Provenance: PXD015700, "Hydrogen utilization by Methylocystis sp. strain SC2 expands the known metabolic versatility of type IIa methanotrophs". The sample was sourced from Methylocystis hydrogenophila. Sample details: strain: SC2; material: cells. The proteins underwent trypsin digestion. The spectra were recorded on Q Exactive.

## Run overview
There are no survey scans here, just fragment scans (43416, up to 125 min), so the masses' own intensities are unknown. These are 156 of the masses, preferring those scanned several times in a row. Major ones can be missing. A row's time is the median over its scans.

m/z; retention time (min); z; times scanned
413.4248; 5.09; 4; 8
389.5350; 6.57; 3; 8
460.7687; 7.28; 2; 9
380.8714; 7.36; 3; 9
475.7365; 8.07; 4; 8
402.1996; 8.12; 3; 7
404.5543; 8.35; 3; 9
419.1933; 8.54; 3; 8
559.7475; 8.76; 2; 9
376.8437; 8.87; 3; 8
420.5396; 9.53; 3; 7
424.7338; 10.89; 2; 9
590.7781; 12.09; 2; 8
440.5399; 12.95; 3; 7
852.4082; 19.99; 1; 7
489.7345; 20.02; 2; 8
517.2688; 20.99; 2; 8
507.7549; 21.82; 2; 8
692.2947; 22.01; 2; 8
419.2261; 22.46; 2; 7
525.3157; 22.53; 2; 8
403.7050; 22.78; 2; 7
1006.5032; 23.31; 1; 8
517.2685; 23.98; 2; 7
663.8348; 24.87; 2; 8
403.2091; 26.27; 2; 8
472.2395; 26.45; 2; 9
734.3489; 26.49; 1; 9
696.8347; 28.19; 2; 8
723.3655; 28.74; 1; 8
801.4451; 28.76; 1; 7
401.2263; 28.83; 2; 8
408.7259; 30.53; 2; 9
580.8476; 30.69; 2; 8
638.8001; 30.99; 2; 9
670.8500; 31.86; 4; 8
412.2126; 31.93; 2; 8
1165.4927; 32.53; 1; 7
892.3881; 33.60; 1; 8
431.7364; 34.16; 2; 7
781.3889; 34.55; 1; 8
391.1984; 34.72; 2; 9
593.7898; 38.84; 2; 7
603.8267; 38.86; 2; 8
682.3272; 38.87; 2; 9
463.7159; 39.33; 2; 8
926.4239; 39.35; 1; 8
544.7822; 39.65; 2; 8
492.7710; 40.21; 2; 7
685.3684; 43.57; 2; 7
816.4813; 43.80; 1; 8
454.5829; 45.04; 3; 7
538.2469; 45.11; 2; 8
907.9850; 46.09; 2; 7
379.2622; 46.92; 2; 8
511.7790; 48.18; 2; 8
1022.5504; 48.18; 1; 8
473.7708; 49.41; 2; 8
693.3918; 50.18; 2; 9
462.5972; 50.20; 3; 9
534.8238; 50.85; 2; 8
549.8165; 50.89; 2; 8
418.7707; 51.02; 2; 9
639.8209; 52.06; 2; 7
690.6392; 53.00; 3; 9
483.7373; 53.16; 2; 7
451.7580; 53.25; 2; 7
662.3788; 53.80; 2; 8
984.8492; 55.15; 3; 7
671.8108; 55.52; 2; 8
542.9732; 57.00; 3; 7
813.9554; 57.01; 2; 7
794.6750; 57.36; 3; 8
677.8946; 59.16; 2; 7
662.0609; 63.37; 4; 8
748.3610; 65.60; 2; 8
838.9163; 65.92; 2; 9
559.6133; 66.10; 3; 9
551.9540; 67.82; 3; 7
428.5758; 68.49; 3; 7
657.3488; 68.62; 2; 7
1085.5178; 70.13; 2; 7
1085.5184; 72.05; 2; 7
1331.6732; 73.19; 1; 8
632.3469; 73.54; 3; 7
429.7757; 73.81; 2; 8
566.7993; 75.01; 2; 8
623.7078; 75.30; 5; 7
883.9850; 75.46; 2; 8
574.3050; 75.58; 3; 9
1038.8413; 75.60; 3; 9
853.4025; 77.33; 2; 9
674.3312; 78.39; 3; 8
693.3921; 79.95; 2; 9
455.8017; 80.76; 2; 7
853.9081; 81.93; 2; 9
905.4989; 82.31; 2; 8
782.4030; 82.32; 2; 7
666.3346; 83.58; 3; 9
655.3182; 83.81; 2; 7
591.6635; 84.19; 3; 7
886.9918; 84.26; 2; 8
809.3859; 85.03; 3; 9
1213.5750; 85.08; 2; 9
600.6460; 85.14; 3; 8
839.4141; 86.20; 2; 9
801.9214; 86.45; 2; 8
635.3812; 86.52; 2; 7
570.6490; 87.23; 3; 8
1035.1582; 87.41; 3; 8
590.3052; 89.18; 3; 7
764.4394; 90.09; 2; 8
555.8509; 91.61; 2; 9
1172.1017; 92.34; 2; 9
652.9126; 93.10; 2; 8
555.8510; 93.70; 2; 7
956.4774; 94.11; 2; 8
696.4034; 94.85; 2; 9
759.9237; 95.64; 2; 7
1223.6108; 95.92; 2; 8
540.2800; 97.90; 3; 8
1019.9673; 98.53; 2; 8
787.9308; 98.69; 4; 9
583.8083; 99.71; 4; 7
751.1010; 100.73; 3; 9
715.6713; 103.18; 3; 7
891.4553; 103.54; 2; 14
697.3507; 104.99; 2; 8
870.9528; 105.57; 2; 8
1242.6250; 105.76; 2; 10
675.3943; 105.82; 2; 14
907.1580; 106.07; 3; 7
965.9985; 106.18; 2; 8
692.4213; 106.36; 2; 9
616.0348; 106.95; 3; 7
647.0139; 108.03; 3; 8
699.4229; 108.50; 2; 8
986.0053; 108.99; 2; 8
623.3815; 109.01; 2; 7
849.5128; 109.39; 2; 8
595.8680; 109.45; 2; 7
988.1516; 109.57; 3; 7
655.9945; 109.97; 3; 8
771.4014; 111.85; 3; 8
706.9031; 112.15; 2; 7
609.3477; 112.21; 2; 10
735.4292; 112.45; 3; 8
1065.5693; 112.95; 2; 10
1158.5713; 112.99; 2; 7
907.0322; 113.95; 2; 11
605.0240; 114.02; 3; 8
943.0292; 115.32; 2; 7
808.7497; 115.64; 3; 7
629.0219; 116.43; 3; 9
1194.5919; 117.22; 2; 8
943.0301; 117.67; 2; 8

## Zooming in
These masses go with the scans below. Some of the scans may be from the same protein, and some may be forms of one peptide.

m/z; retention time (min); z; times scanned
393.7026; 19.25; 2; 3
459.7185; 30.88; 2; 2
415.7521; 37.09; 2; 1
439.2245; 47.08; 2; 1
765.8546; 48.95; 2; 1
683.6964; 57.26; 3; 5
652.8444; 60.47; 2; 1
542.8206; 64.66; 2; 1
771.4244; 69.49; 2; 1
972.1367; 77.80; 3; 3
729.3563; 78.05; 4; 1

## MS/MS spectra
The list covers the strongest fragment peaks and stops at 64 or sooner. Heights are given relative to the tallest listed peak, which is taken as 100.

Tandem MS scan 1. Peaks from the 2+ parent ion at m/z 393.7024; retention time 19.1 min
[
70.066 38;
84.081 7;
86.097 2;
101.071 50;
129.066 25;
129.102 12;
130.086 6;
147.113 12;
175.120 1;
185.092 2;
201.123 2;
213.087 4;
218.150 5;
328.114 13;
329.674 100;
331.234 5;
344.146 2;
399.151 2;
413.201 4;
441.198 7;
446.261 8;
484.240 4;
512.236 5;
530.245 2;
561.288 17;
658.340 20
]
Leading candidate: GAPDDLAK, probability 0.99
Protein: Small ribosomal subunit protein uS2 (rpsB, A0A3G8M3G0, Methylocystis rosea)
Interpreted peaks: P immonium 70.066 | K-NH3 immonium 84.081 | L/I immonium 86.097 | a2 101.071 | b2 129.066 | y1-H2O 129.102 | y1-NH3 130.086 | y1 147.113 | internal PD-CO 185.092 | y2-NH3 201.123 | internal PD 213.087 | y2 218.150 | internal PDD 328.114 | y6^2 329.674 | y3 331.234 | internal DDL 344.146 | internal APDD 399.151 | internal PDDL 441.198 | y4 446.261 | internal PDDLA 512.236 | y5 561.288 | y6 658.340

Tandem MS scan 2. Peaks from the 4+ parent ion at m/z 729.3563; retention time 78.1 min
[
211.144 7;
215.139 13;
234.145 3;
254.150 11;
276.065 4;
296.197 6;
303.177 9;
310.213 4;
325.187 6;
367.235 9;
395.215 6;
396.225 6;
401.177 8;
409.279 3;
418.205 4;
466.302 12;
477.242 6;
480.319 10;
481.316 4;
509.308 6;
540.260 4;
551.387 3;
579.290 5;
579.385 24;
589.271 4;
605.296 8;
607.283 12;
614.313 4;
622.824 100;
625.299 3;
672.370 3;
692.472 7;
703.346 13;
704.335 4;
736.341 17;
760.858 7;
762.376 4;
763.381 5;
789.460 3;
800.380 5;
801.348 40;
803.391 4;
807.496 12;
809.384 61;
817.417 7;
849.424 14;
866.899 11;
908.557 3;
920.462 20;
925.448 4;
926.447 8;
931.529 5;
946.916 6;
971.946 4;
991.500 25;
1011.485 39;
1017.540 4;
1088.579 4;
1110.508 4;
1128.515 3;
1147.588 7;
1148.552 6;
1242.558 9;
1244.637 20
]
Leading candidate: IPVVAVLDTNC(cam)DPDGVTHPIPGNDDAGR, probability 0.99
Protein: Small ribosomal subunit protein uS2 (rpsB, A0A3G8M3G0, Methylocystis rosea)
Interpreted peaks: b2 211.144 | internal C(cam)D 276.065 | internal PVV 296.197 | y3 303.177 | b3 310.213 | internal PVVA 367.235 | y8^2 401.177 | b4 409.279 | y4 418.205 | internal PVVAV 466.302 | b5 480.319 | a6 551.387 | b6 579.385 | internal PDGVTH 607.283 | y12^2 625.299 | b7 692.472 | y14^2 703.346 | y15^2 760.858 | y16-H2O^2 800.380 | y8 801.348 | b8 807.496 | y16^2 809.384 | y17^2 866.899 | y18^2 946.916 | y10 1011.485 | y11 1148.552

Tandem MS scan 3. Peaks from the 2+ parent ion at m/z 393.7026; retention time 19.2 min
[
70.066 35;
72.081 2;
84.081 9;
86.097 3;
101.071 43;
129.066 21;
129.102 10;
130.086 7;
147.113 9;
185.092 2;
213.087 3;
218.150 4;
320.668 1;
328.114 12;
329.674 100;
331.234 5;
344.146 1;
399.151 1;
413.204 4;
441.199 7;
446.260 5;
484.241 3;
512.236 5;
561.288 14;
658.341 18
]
The same precursor as scan 1 and at about the same time. Recurring here: scan 1's b2, y1, y2, y3, y4, y5, y6 and y6^2.
Leading candidate: GAPDDLAK, probability 0.99
Protein: Small ribosomal subunit protein uS2 (rpsB, A0A3G8M3G0, Methylocystis rosea)
Interpreted peaks: P immonium 70.066 | K-NH3 immonium 84.081 | L/I immonium 86.097 | a2 101.071 | b2 129.066 | y1-H2O 129.102 | y1-NH3 130.086 | y1 147.113 | internal PD-CO 185.092 | internal PD 213.087 | y2 218.150 | y6-H2O^2 320.668 | internal PDD 328.114 | y6^2 329.674 | y3 331.234 | internal DDL 344.146 | internal APDD 399.151 | internal PDDL 441.199 | y4 446.260 | internal PDDLA 512.236 | y5 561.288 | y6 658.341

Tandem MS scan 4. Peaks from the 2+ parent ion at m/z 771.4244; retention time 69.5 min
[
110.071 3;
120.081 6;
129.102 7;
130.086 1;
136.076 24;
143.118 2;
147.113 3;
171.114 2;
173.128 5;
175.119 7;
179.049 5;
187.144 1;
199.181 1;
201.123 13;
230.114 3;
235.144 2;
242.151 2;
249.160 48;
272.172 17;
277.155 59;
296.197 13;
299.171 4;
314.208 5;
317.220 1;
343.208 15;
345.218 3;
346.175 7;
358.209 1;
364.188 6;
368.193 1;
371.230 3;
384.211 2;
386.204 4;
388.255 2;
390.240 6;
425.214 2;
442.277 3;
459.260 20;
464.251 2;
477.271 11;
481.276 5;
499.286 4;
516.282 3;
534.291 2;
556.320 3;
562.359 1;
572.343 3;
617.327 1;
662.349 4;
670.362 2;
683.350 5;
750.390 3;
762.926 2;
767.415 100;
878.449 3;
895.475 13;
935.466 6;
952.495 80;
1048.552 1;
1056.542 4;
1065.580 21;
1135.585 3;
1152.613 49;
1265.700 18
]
Leading candidate: LYISLGQPNNVAPR, probability 0.99
Protein: Sorbosone dehydrogenase (EHO51_05375, A0A3G8M4H5, Methylocystis rosea)
Interpreted peaks: Y immonium 136.076 | internal LG-CO 143.118 | internal LG 171.114 | internal IS-CO 173.128 | y1 175.119 | internal IS 201.123 | a2 249.160 | y2 272.172 | b2 277.155 | internal ISL-H2O 296.197 | internal LGQ 299.171 | internal ISL 314.208 | y3 343.208 | internal YIS-H2O 346.175 | internal YIS 364.188 | internal ISLG 371.230 | y7^2 384.211 | internal SLGQ 386.204 | b3 390.240 | internal PNNV 425.214 | y4 442.277 | b4-H2O 459.260 | b4 477.271 | y5 556.320 | b5-H2O 572.343 | y6 670.362 | y7-NH3 750.390 | y7 767.415 | y8-NH3 878.449 | y8 895.475 | y9-NH3 935.466 | y9 952.495 | y10-NH3 1048.552 | y10 1065.580 | y11-NH3 1135.585 | y11 1152.613 | y12 1265.700

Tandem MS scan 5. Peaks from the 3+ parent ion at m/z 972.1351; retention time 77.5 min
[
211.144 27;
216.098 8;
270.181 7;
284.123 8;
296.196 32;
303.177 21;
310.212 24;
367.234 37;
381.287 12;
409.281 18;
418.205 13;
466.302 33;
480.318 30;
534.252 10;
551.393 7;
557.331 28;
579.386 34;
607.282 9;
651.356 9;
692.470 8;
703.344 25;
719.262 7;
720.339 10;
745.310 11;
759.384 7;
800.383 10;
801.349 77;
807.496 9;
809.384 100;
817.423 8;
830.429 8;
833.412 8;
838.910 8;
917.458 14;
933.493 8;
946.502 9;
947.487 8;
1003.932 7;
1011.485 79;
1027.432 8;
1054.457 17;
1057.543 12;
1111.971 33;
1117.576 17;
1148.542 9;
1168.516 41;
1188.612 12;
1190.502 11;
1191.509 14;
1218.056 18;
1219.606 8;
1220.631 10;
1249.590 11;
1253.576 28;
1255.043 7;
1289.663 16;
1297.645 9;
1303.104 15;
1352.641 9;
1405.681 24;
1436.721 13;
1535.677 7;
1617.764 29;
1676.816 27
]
Same neutral mass as scan 2, in a different charge state. Shared peaks include that scan's b8, y3, y4, y8, y10, y11, y14^2 and y16^2.
Leading candidate: IPVVAVLDTNC(cam)DPDGVTHPIPGNDDAGR, probability 0.99
Protein: Small ribosomal subunit protein uS2 (rpsB, A0A3G8M3G0, Methylocystis rosea)
Interpreted peaks: b2 211.144 | internal VVA 270.181 | internal PVV 296.196 | y3 303.177 | b3 310.212 | internal PVVA 367.234 | a4 381.287 | b4 409.281 | y4 418.205 | internal PVVAV 466.302 | b5 480.318 | a6 551.393 | b6 579.386 | internal PDGVTH 607.282 | b7 692.470 | y14^2 703.344 | y16-H2O^2 800.383 | y8 801.349 | b8 807.496 | y16^2 809.384 | y19^2 1003.932 | y10 1011.485 | y20^2 1054.457 | y21^2 1111.971 | y11 1148.542 | y22^2 1168.516 | y23^2 1218.056 | y12 1249.590 | y24^2 1253.576 | b12 1297.645 | y25^2 1303.104 | y26^2 1352.641 | y14 1405.681 | y16 1617.764
Another precursor seems to contribute: SQSGFFTASLSASDPEIAK (2+), giving b2 216.098 | y5 557.331 | y7 759.384 | y8 830.429 | y9 917.458 | y11 1117.576 | y12 1188.612 | y13 1289.663 | y14 1436.721

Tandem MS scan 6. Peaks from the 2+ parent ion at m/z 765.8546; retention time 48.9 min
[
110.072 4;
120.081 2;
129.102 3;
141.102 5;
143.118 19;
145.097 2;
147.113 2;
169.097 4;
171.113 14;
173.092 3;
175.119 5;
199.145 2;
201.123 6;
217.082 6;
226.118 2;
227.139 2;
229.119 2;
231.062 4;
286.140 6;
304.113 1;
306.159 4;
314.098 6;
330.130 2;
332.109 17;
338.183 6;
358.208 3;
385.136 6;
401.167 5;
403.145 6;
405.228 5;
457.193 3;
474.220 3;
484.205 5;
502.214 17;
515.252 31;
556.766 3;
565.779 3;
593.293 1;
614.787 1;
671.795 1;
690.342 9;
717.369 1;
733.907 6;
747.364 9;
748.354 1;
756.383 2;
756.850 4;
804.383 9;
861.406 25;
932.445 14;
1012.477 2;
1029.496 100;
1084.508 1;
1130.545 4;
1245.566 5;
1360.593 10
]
Leading candidate: AVDDTPAGGGPGMVMR, probability 0.99
Protein: tRNA (guanine-N(1)-)-methyltransferase (trmD, A0A3G8M7L0, Methylocystis rosea)
Interpreted peaks: internal PA-CO 141.102 | a2 143.118 | internal PA 169.097 | b2 171.113 | y1 175.119 | internal DT 217.082 | internal PAG 226.118 | internal DD 231.062 | b3 286.140 | y2 306.159 | internal DDT-H2O 314.098 | internal VDD 330.130 | internal DDT 332.109 | b4 401.167 | y3 405.228 | a5 474.220 | b5-H2O 484.205 | b5 502.214 | y11^2 515.252 | y12-H2O^2 556.766 | y12^2 565.779 | y5 593.293 | y14-H2O^2 671.795 | y6 690.342 | y7 747.364 | p-H2O^2 756.850 | y8 804.383 | y9 861.406 | y10 932.445 | y11-NH3 1012.477 | y11 1029.496 | y12 1130.545 | y13 1245.566 | y14 1360.593

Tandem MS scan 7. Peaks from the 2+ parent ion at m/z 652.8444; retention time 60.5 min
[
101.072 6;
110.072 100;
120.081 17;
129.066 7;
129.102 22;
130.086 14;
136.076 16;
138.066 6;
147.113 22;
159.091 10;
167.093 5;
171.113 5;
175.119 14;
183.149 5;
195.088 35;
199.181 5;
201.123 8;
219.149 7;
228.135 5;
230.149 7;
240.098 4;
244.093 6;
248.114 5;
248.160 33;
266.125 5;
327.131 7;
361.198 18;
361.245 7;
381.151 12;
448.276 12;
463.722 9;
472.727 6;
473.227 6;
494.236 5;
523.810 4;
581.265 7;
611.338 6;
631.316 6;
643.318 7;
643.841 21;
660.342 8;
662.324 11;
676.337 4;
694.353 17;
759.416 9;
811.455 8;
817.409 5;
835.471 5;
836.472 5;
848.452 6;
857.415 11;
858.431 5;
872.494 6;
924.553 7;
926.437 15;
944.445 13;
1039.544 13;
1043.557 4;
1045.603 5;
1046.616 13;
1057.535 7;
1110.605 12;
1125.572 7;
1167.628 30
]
Leading candidate: HGADLSLYSLTK, probability 0.99
Protein: Cystathionine gamma-synthase family protein (F7D13_05360, A0ABX6EH84, Methylocystis rosea)
Interpreted peaks: internal GA-CO 101.072 | H immonium 110.072 | internal GA 129.066 | y1-H2O 129.102 | y1-NH3 130.086 | Y immonium 136.076 | y1 147.113 | a2 167.093 | b2 195.088 | internal LS 201.123 | y2-H2O 230.149 | internal GAD 244.093 | b3-H2O 248.114 | y2 248.160 | b3 266.125 | y3 361.245 | b4 381.151 | y4 448.276 | b9-H2O^2 463.722 | b9^2 472.727 | b9^2 isotope 473.227 | b5 494.236 | b6 581.265 | y5 611.338 | p-H2O^2 643.841 | b7-H2O 676.337 | b7 694.353 | y7 811.455 | b8 857.415 | b9-H2O 926.437 | b9 944.445 | b10 1057.535 | y10 1110.605 | y11 1167.628

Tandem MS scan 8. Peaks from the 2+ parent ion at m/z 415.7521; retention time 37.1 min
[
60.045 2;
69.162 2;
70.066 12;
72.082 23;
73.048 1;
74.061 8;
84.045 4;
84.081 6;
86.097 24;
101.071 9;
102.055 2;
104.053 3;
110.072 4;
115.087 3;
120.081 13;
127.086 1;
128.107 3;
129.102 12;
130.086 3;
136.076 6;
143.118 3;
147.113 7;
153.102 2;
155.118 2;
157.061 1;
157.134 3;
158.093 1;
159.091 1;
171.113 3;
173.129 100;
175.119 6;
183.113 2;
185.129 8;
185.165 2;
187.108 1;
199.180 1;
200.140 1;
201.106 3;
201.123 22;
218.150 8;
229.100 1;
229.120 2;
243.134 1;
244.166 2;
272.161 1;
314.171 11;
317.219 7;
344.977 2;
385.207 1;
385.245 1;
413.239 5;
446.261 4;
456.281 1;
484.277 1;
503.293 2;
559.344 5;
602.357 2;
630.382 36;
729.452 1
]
Leading candidate: TVALEVAK, probability 0.99
Protein: Glucose 1-dehydrogenase (F7D13_08435, A0ABX6EH04, Methylocystis rosea)
Interpreted peaks: V immonium 72.082 | a1 74.061 | E-H2O immonium 84.045 | K-NH3 immonium 84.081 | L/I immonium 86.097 | E immonium 102.055 | y1-H2O 129.102 | y1-NH3 130.086 | internal VA-CO 143.118 | y1 147.113 | internal AL-CO 157.134 | internal VA 171.113 | a2 173.129 | b2-H2O 183.113 | internal AL 185.129 | y2-H2O 200.140 | b2 201.123 | y2 218.150 | internal EV 229.120 | internal LE 243.134 | a3 244.166 | b3 272.161 | internal ALE 314.171 | y3 317.219 | b4 385.245 | internal VALE 413.239 | y4 446.261 | y5 559.344 | y6 630.382 | y7 729.452

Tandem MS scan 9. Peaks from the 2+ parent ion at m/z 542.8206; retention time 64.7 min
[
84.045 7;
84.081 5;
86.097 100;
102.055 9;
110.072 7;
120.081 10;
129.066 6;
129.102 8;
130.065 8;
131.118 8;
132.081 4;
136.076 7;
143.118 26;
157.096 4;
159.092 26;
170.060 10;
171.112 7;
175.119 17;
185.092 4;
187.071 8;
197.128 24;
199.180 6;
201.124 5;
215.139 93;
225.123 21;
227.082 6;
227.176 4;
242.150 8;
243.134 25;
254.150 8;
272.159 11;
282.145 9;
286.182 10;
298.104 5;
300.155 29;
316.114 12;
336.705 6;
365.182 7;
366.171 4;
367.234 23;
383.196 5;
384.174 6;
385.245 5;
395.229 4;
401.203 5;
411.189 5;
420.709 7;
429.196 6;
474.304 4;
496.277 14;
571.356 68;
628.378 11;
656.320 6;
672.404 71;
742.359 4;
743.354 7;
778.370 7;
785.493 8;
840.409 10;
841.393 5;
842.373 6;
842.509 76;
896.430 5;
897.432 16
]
Leading candidate: EIGITPSLVR, probability 0.99
Protein: Cystathionine gamma-synthase family protein (F7D13_05360, A0ABX6EH84, Methylocystis rosea)
Interpreted peaks: E-H2O immonium 84.045 | L/I immonium 86.097 | a1 102.055 | internal IG-CO 143.118 | internal PS-CO 157.096 | internal IG 171.112 | y1 175.119 | internal PS 185.092 | internal SL 201.124 | a2 215.139 | b2-H2O 225.123 | b2 243.134 | a3 272.159 | b3-H2O 282.145 | y5^2 286.182 | b3 300.155 | y6^2 336.705 | internal IGIT 385.245 | b4-H2O 395.229 | y4 474.304 | b5-H2O 496.277 | y5 571.356 | y6 672.404 | y7 785.493 | y8 842.509

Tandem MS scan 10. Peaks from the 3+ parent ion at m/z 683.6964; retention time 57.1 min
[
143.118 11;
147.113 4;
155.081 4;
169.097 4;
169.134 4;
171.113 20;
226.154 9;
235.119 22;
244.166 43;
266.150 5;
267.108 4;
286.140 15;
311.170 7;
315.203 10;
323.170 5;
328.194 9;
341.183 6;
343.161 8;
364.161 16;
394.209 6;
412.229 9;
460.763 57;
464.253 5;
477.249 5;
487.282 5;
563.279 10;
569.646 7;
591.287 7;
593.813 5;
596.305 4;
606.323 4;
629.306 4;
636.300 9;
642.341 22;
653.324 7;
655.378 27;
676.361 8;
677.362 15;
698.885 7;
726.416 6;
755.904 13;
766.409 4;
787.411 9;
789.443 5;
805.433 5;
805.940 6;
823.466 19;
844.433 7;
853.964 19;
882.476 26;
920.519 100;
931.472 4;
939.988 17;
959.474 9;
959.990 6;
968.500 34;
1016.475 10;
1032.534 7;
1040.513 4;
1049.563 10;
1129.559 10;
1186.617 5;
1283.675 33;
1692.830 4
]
Leading candidate: unassigned

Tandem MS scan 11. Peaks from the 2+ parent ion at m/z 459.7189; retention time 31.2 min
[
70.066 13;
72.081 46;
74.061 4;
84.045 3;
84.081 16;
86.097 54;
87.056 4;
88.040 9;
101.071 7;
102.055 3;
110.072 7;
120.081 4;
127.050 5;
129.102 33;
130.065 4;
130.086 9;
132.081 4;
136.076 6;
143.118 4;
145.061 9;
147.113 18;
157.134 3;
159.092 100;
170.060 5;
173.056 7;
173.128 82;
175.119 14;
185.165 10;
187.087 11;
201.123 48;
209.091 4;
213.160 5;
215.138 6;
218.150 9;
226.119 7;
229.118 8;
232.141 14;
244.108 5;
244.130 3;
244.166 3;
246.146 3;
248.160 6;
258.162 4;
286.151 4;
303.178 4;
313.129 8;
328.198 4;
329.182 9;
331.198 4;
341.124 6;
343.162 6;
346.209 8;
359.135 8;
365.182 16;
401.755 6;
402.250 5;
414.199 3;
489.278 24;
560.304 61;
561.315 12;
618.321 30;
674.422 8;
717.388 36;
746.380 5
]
Leading candidate: DGWVDQAK, probability 0.95
Protein: Small ribosomal subunit protein uS2 (rpsB, A0A3G8M3G0, Methylocystis rosea)
Interpreted peaks: V immonium 72.081 | Q-NH3 immonium 84.045 | K-NH3 immonium 84.081 | a1 88.040 | Q immonium 101.071 | y1-H2O 129.102 | y1-NH3 130.086 | a2 145.061 | y1 147.113 | W immonium 159.092 | b2 173.056 | y2-NH3 201.123 | y2 218.150 | internal GW 244.108 | y3-H2O 328.198 | y3-NH3 329.182 | b3-H2O 341.124 | internal VDQ 343.162 | y3 346.209 | b3 359.135 | y6-NH3^2 365.182 | internal VDQA 414.199 | y5 560.304 | y6 746.380

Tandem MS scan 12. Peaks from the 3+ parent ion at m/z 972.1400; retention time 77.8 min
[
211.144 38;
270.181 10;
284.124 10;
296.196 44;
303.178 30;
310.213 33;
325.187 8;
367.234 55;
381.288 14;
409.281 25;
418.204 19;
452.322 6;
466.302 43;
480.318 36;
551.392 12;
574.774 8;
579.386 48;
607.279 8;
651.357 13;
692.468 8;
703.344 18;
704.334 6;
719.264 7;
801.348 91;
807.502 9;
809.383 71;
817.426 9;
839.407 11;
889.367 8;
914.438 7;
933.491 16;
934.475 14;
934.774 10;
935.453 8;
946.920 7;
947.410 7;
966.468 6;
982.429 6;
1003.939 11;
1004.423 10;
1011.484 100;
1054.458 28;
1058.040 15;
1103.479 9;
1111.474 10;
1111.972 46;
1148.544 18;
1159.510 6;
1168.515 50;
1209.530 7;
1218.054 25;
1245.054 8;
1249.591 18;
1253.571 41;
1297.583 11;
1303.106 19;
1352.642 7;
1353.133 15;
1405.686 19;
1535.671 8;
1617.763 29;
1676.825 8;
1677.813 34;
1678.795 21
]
The same neutral mass as scan 2, at another charge and at about the same time. The peaks in common include that scan's y3, y4, y8, y10, y11, y14^2, y16^2 and y18^2.
Leading candidate: IPVVAVLDTNC(cam)DPDGVTHPIPGNDDAGR, probability 0.99
Protein: Small ribosomal subunit protein uS2 (rpsB, A0A3G8M3G0, Methylocystis rosea)
Interpreted peaks: b2 211.144 | internal VVA 270.181 | internal PVV 296.196 | y3 303.178 | b3 310.213 | internal PVVA 367.234 | a4 381.288 | b4 409.281 | y4 418.204 | a5 452.322 | internal PVVAV 466.302 | b5 480.318 | a6 551.392 | y11^2 574.774 | b6 579.386 | internal PDGVTH 607.279 | b7 692.468 | y14^2 703.344 | y8 801.348 | b8 807.502 | y16^2 809.383 | y9 914.438 | y18^2 946.920 | p-NH3^3 966.468 | y19^2 1003.939 | y10 1011.484 | y20^2 1054.458 | y21^2 1111.972 | y11 1148.544 | y22-H2O^2 1159.510 | y22^2 1168.515 | y23-NH3^2 1209.530 | y23^2 1218.054 | y24-NH3^2 1245.054 | y12 1249.591 | y24^2 1253.571 | y25^2 1303.106 | y26^2 1352.642 | y26^2 isotope 1353.133 | y14 1405.686 | y16 1617.763

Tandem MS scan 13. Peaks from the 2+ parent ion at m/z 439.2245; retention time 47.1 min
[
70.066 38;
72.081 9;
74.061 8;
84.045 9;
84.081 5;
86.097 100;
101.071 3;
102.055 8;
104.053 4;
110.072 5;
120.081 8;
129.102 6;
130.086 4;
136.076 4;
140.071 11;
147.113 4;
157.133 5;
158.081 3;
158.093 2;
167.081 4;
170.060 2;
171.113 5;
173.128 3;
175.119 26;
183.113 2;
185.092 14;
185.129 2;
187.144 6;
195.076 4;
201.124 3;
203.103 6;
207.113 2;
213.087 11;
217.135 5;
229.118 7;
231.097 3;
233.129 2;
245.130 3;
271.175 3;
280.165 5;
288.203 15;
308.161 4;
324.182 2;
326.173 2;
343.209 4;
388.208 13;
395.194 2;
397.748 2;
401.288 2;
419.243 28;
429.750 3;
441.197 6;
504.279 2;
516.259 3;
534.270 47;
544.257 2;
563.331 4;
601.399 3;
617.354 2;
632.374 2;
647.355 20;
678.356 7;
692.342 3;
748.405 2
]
Leading candidate: ETLDMIR, probability 0.99
Protein: Glucose 1-dehydrogenase (F7D13_08435, A0ABX6EH04, Methylocystis rosea)
Interpreted peaks: T immonium 74.061 | E-H2O immonium 84.045 | L/I immonium 86.097 | a1 102.055 | M immonium 104.053 | y1-NH3 158.093 | y1 175.119 | internal LD-CO 201.124 | a2 203.103 | b2-H2O 213.087 | internal MI-CO 217.135 | internal LD 229.118 | b2 231.097 | internal MI 245.130 | y2-NH3 271.175 | y2 288.203 | y5^2 324.182 | b3-H2O 326.173 | y3 419.243 | b4-H2O 441.197 | y4-H2O 516.259 | y4 534.270 | y5 647.355 | y6 748.405

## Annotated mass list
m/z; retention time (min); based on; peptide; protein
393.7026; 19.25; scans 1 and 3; GAPDDLAK; rpsB
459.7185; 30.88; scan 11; DGWVDQAK; rpsB
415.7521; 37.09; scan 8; TVALEVAK; Glucose 1-dehydrogenase (A0ABX6EH04)
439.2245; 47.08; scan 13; ETLDMIR; Glucose 1-dehydrogenase (A0ABX6EH04)
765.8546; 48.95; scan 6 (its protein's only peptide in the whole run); AVDDTPAGGGPGMVMR; trmD (rests on one peptide)
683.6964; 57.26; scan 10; unknown; -
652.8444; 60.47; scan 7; HGADLSLYSLTK; Cystathionine gamma-synthase family protein (A0ABX6EH84)
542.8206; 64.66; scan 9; EIGITPSLVR; Cystathionine gamma-synthase family protein (A0ABX6EH84)
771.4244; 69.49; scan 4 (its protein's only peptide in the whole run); LYISLGQPNNVAPR; Sorbosone dehydrogenase (A0A3G8M4H5) (rests on one peptide)
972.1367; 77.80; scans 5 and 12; IPVVAVLDTNC(cam)DPDGVTHPIPGNDDAGR; rpsB
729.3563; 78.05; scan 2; IPVVAVLDTNC(cam)DPDGVTHPIPGNDDAGR; rpsB

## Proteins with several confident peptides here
- Scans 1, 2, 3, 5, 11 and 12: 3 peptides of Small ribosomal subunit protein uS2 (rpsB, A0A3G8M3G0, Methylocystis rosea). These scans cover residues 182-209, 284-291 and 338-345 of its 350 residues.
- Scans 7 and 9: 2 peptides of Cystathionine gamma-synthase family protein (F7D13_05360, A0ABX6EH84, Methylocystis rosea). These scans cover residues 230-241 and 396-405 of its 425 residues.
- Scans 8 and 13: 2 peptides of Glucose 1-dehydrogenase (F7D13_08435, A0ABX6EH04, Methylocystis rosea). These scans cover residues 45-51 and 169-176 of its 254 residues.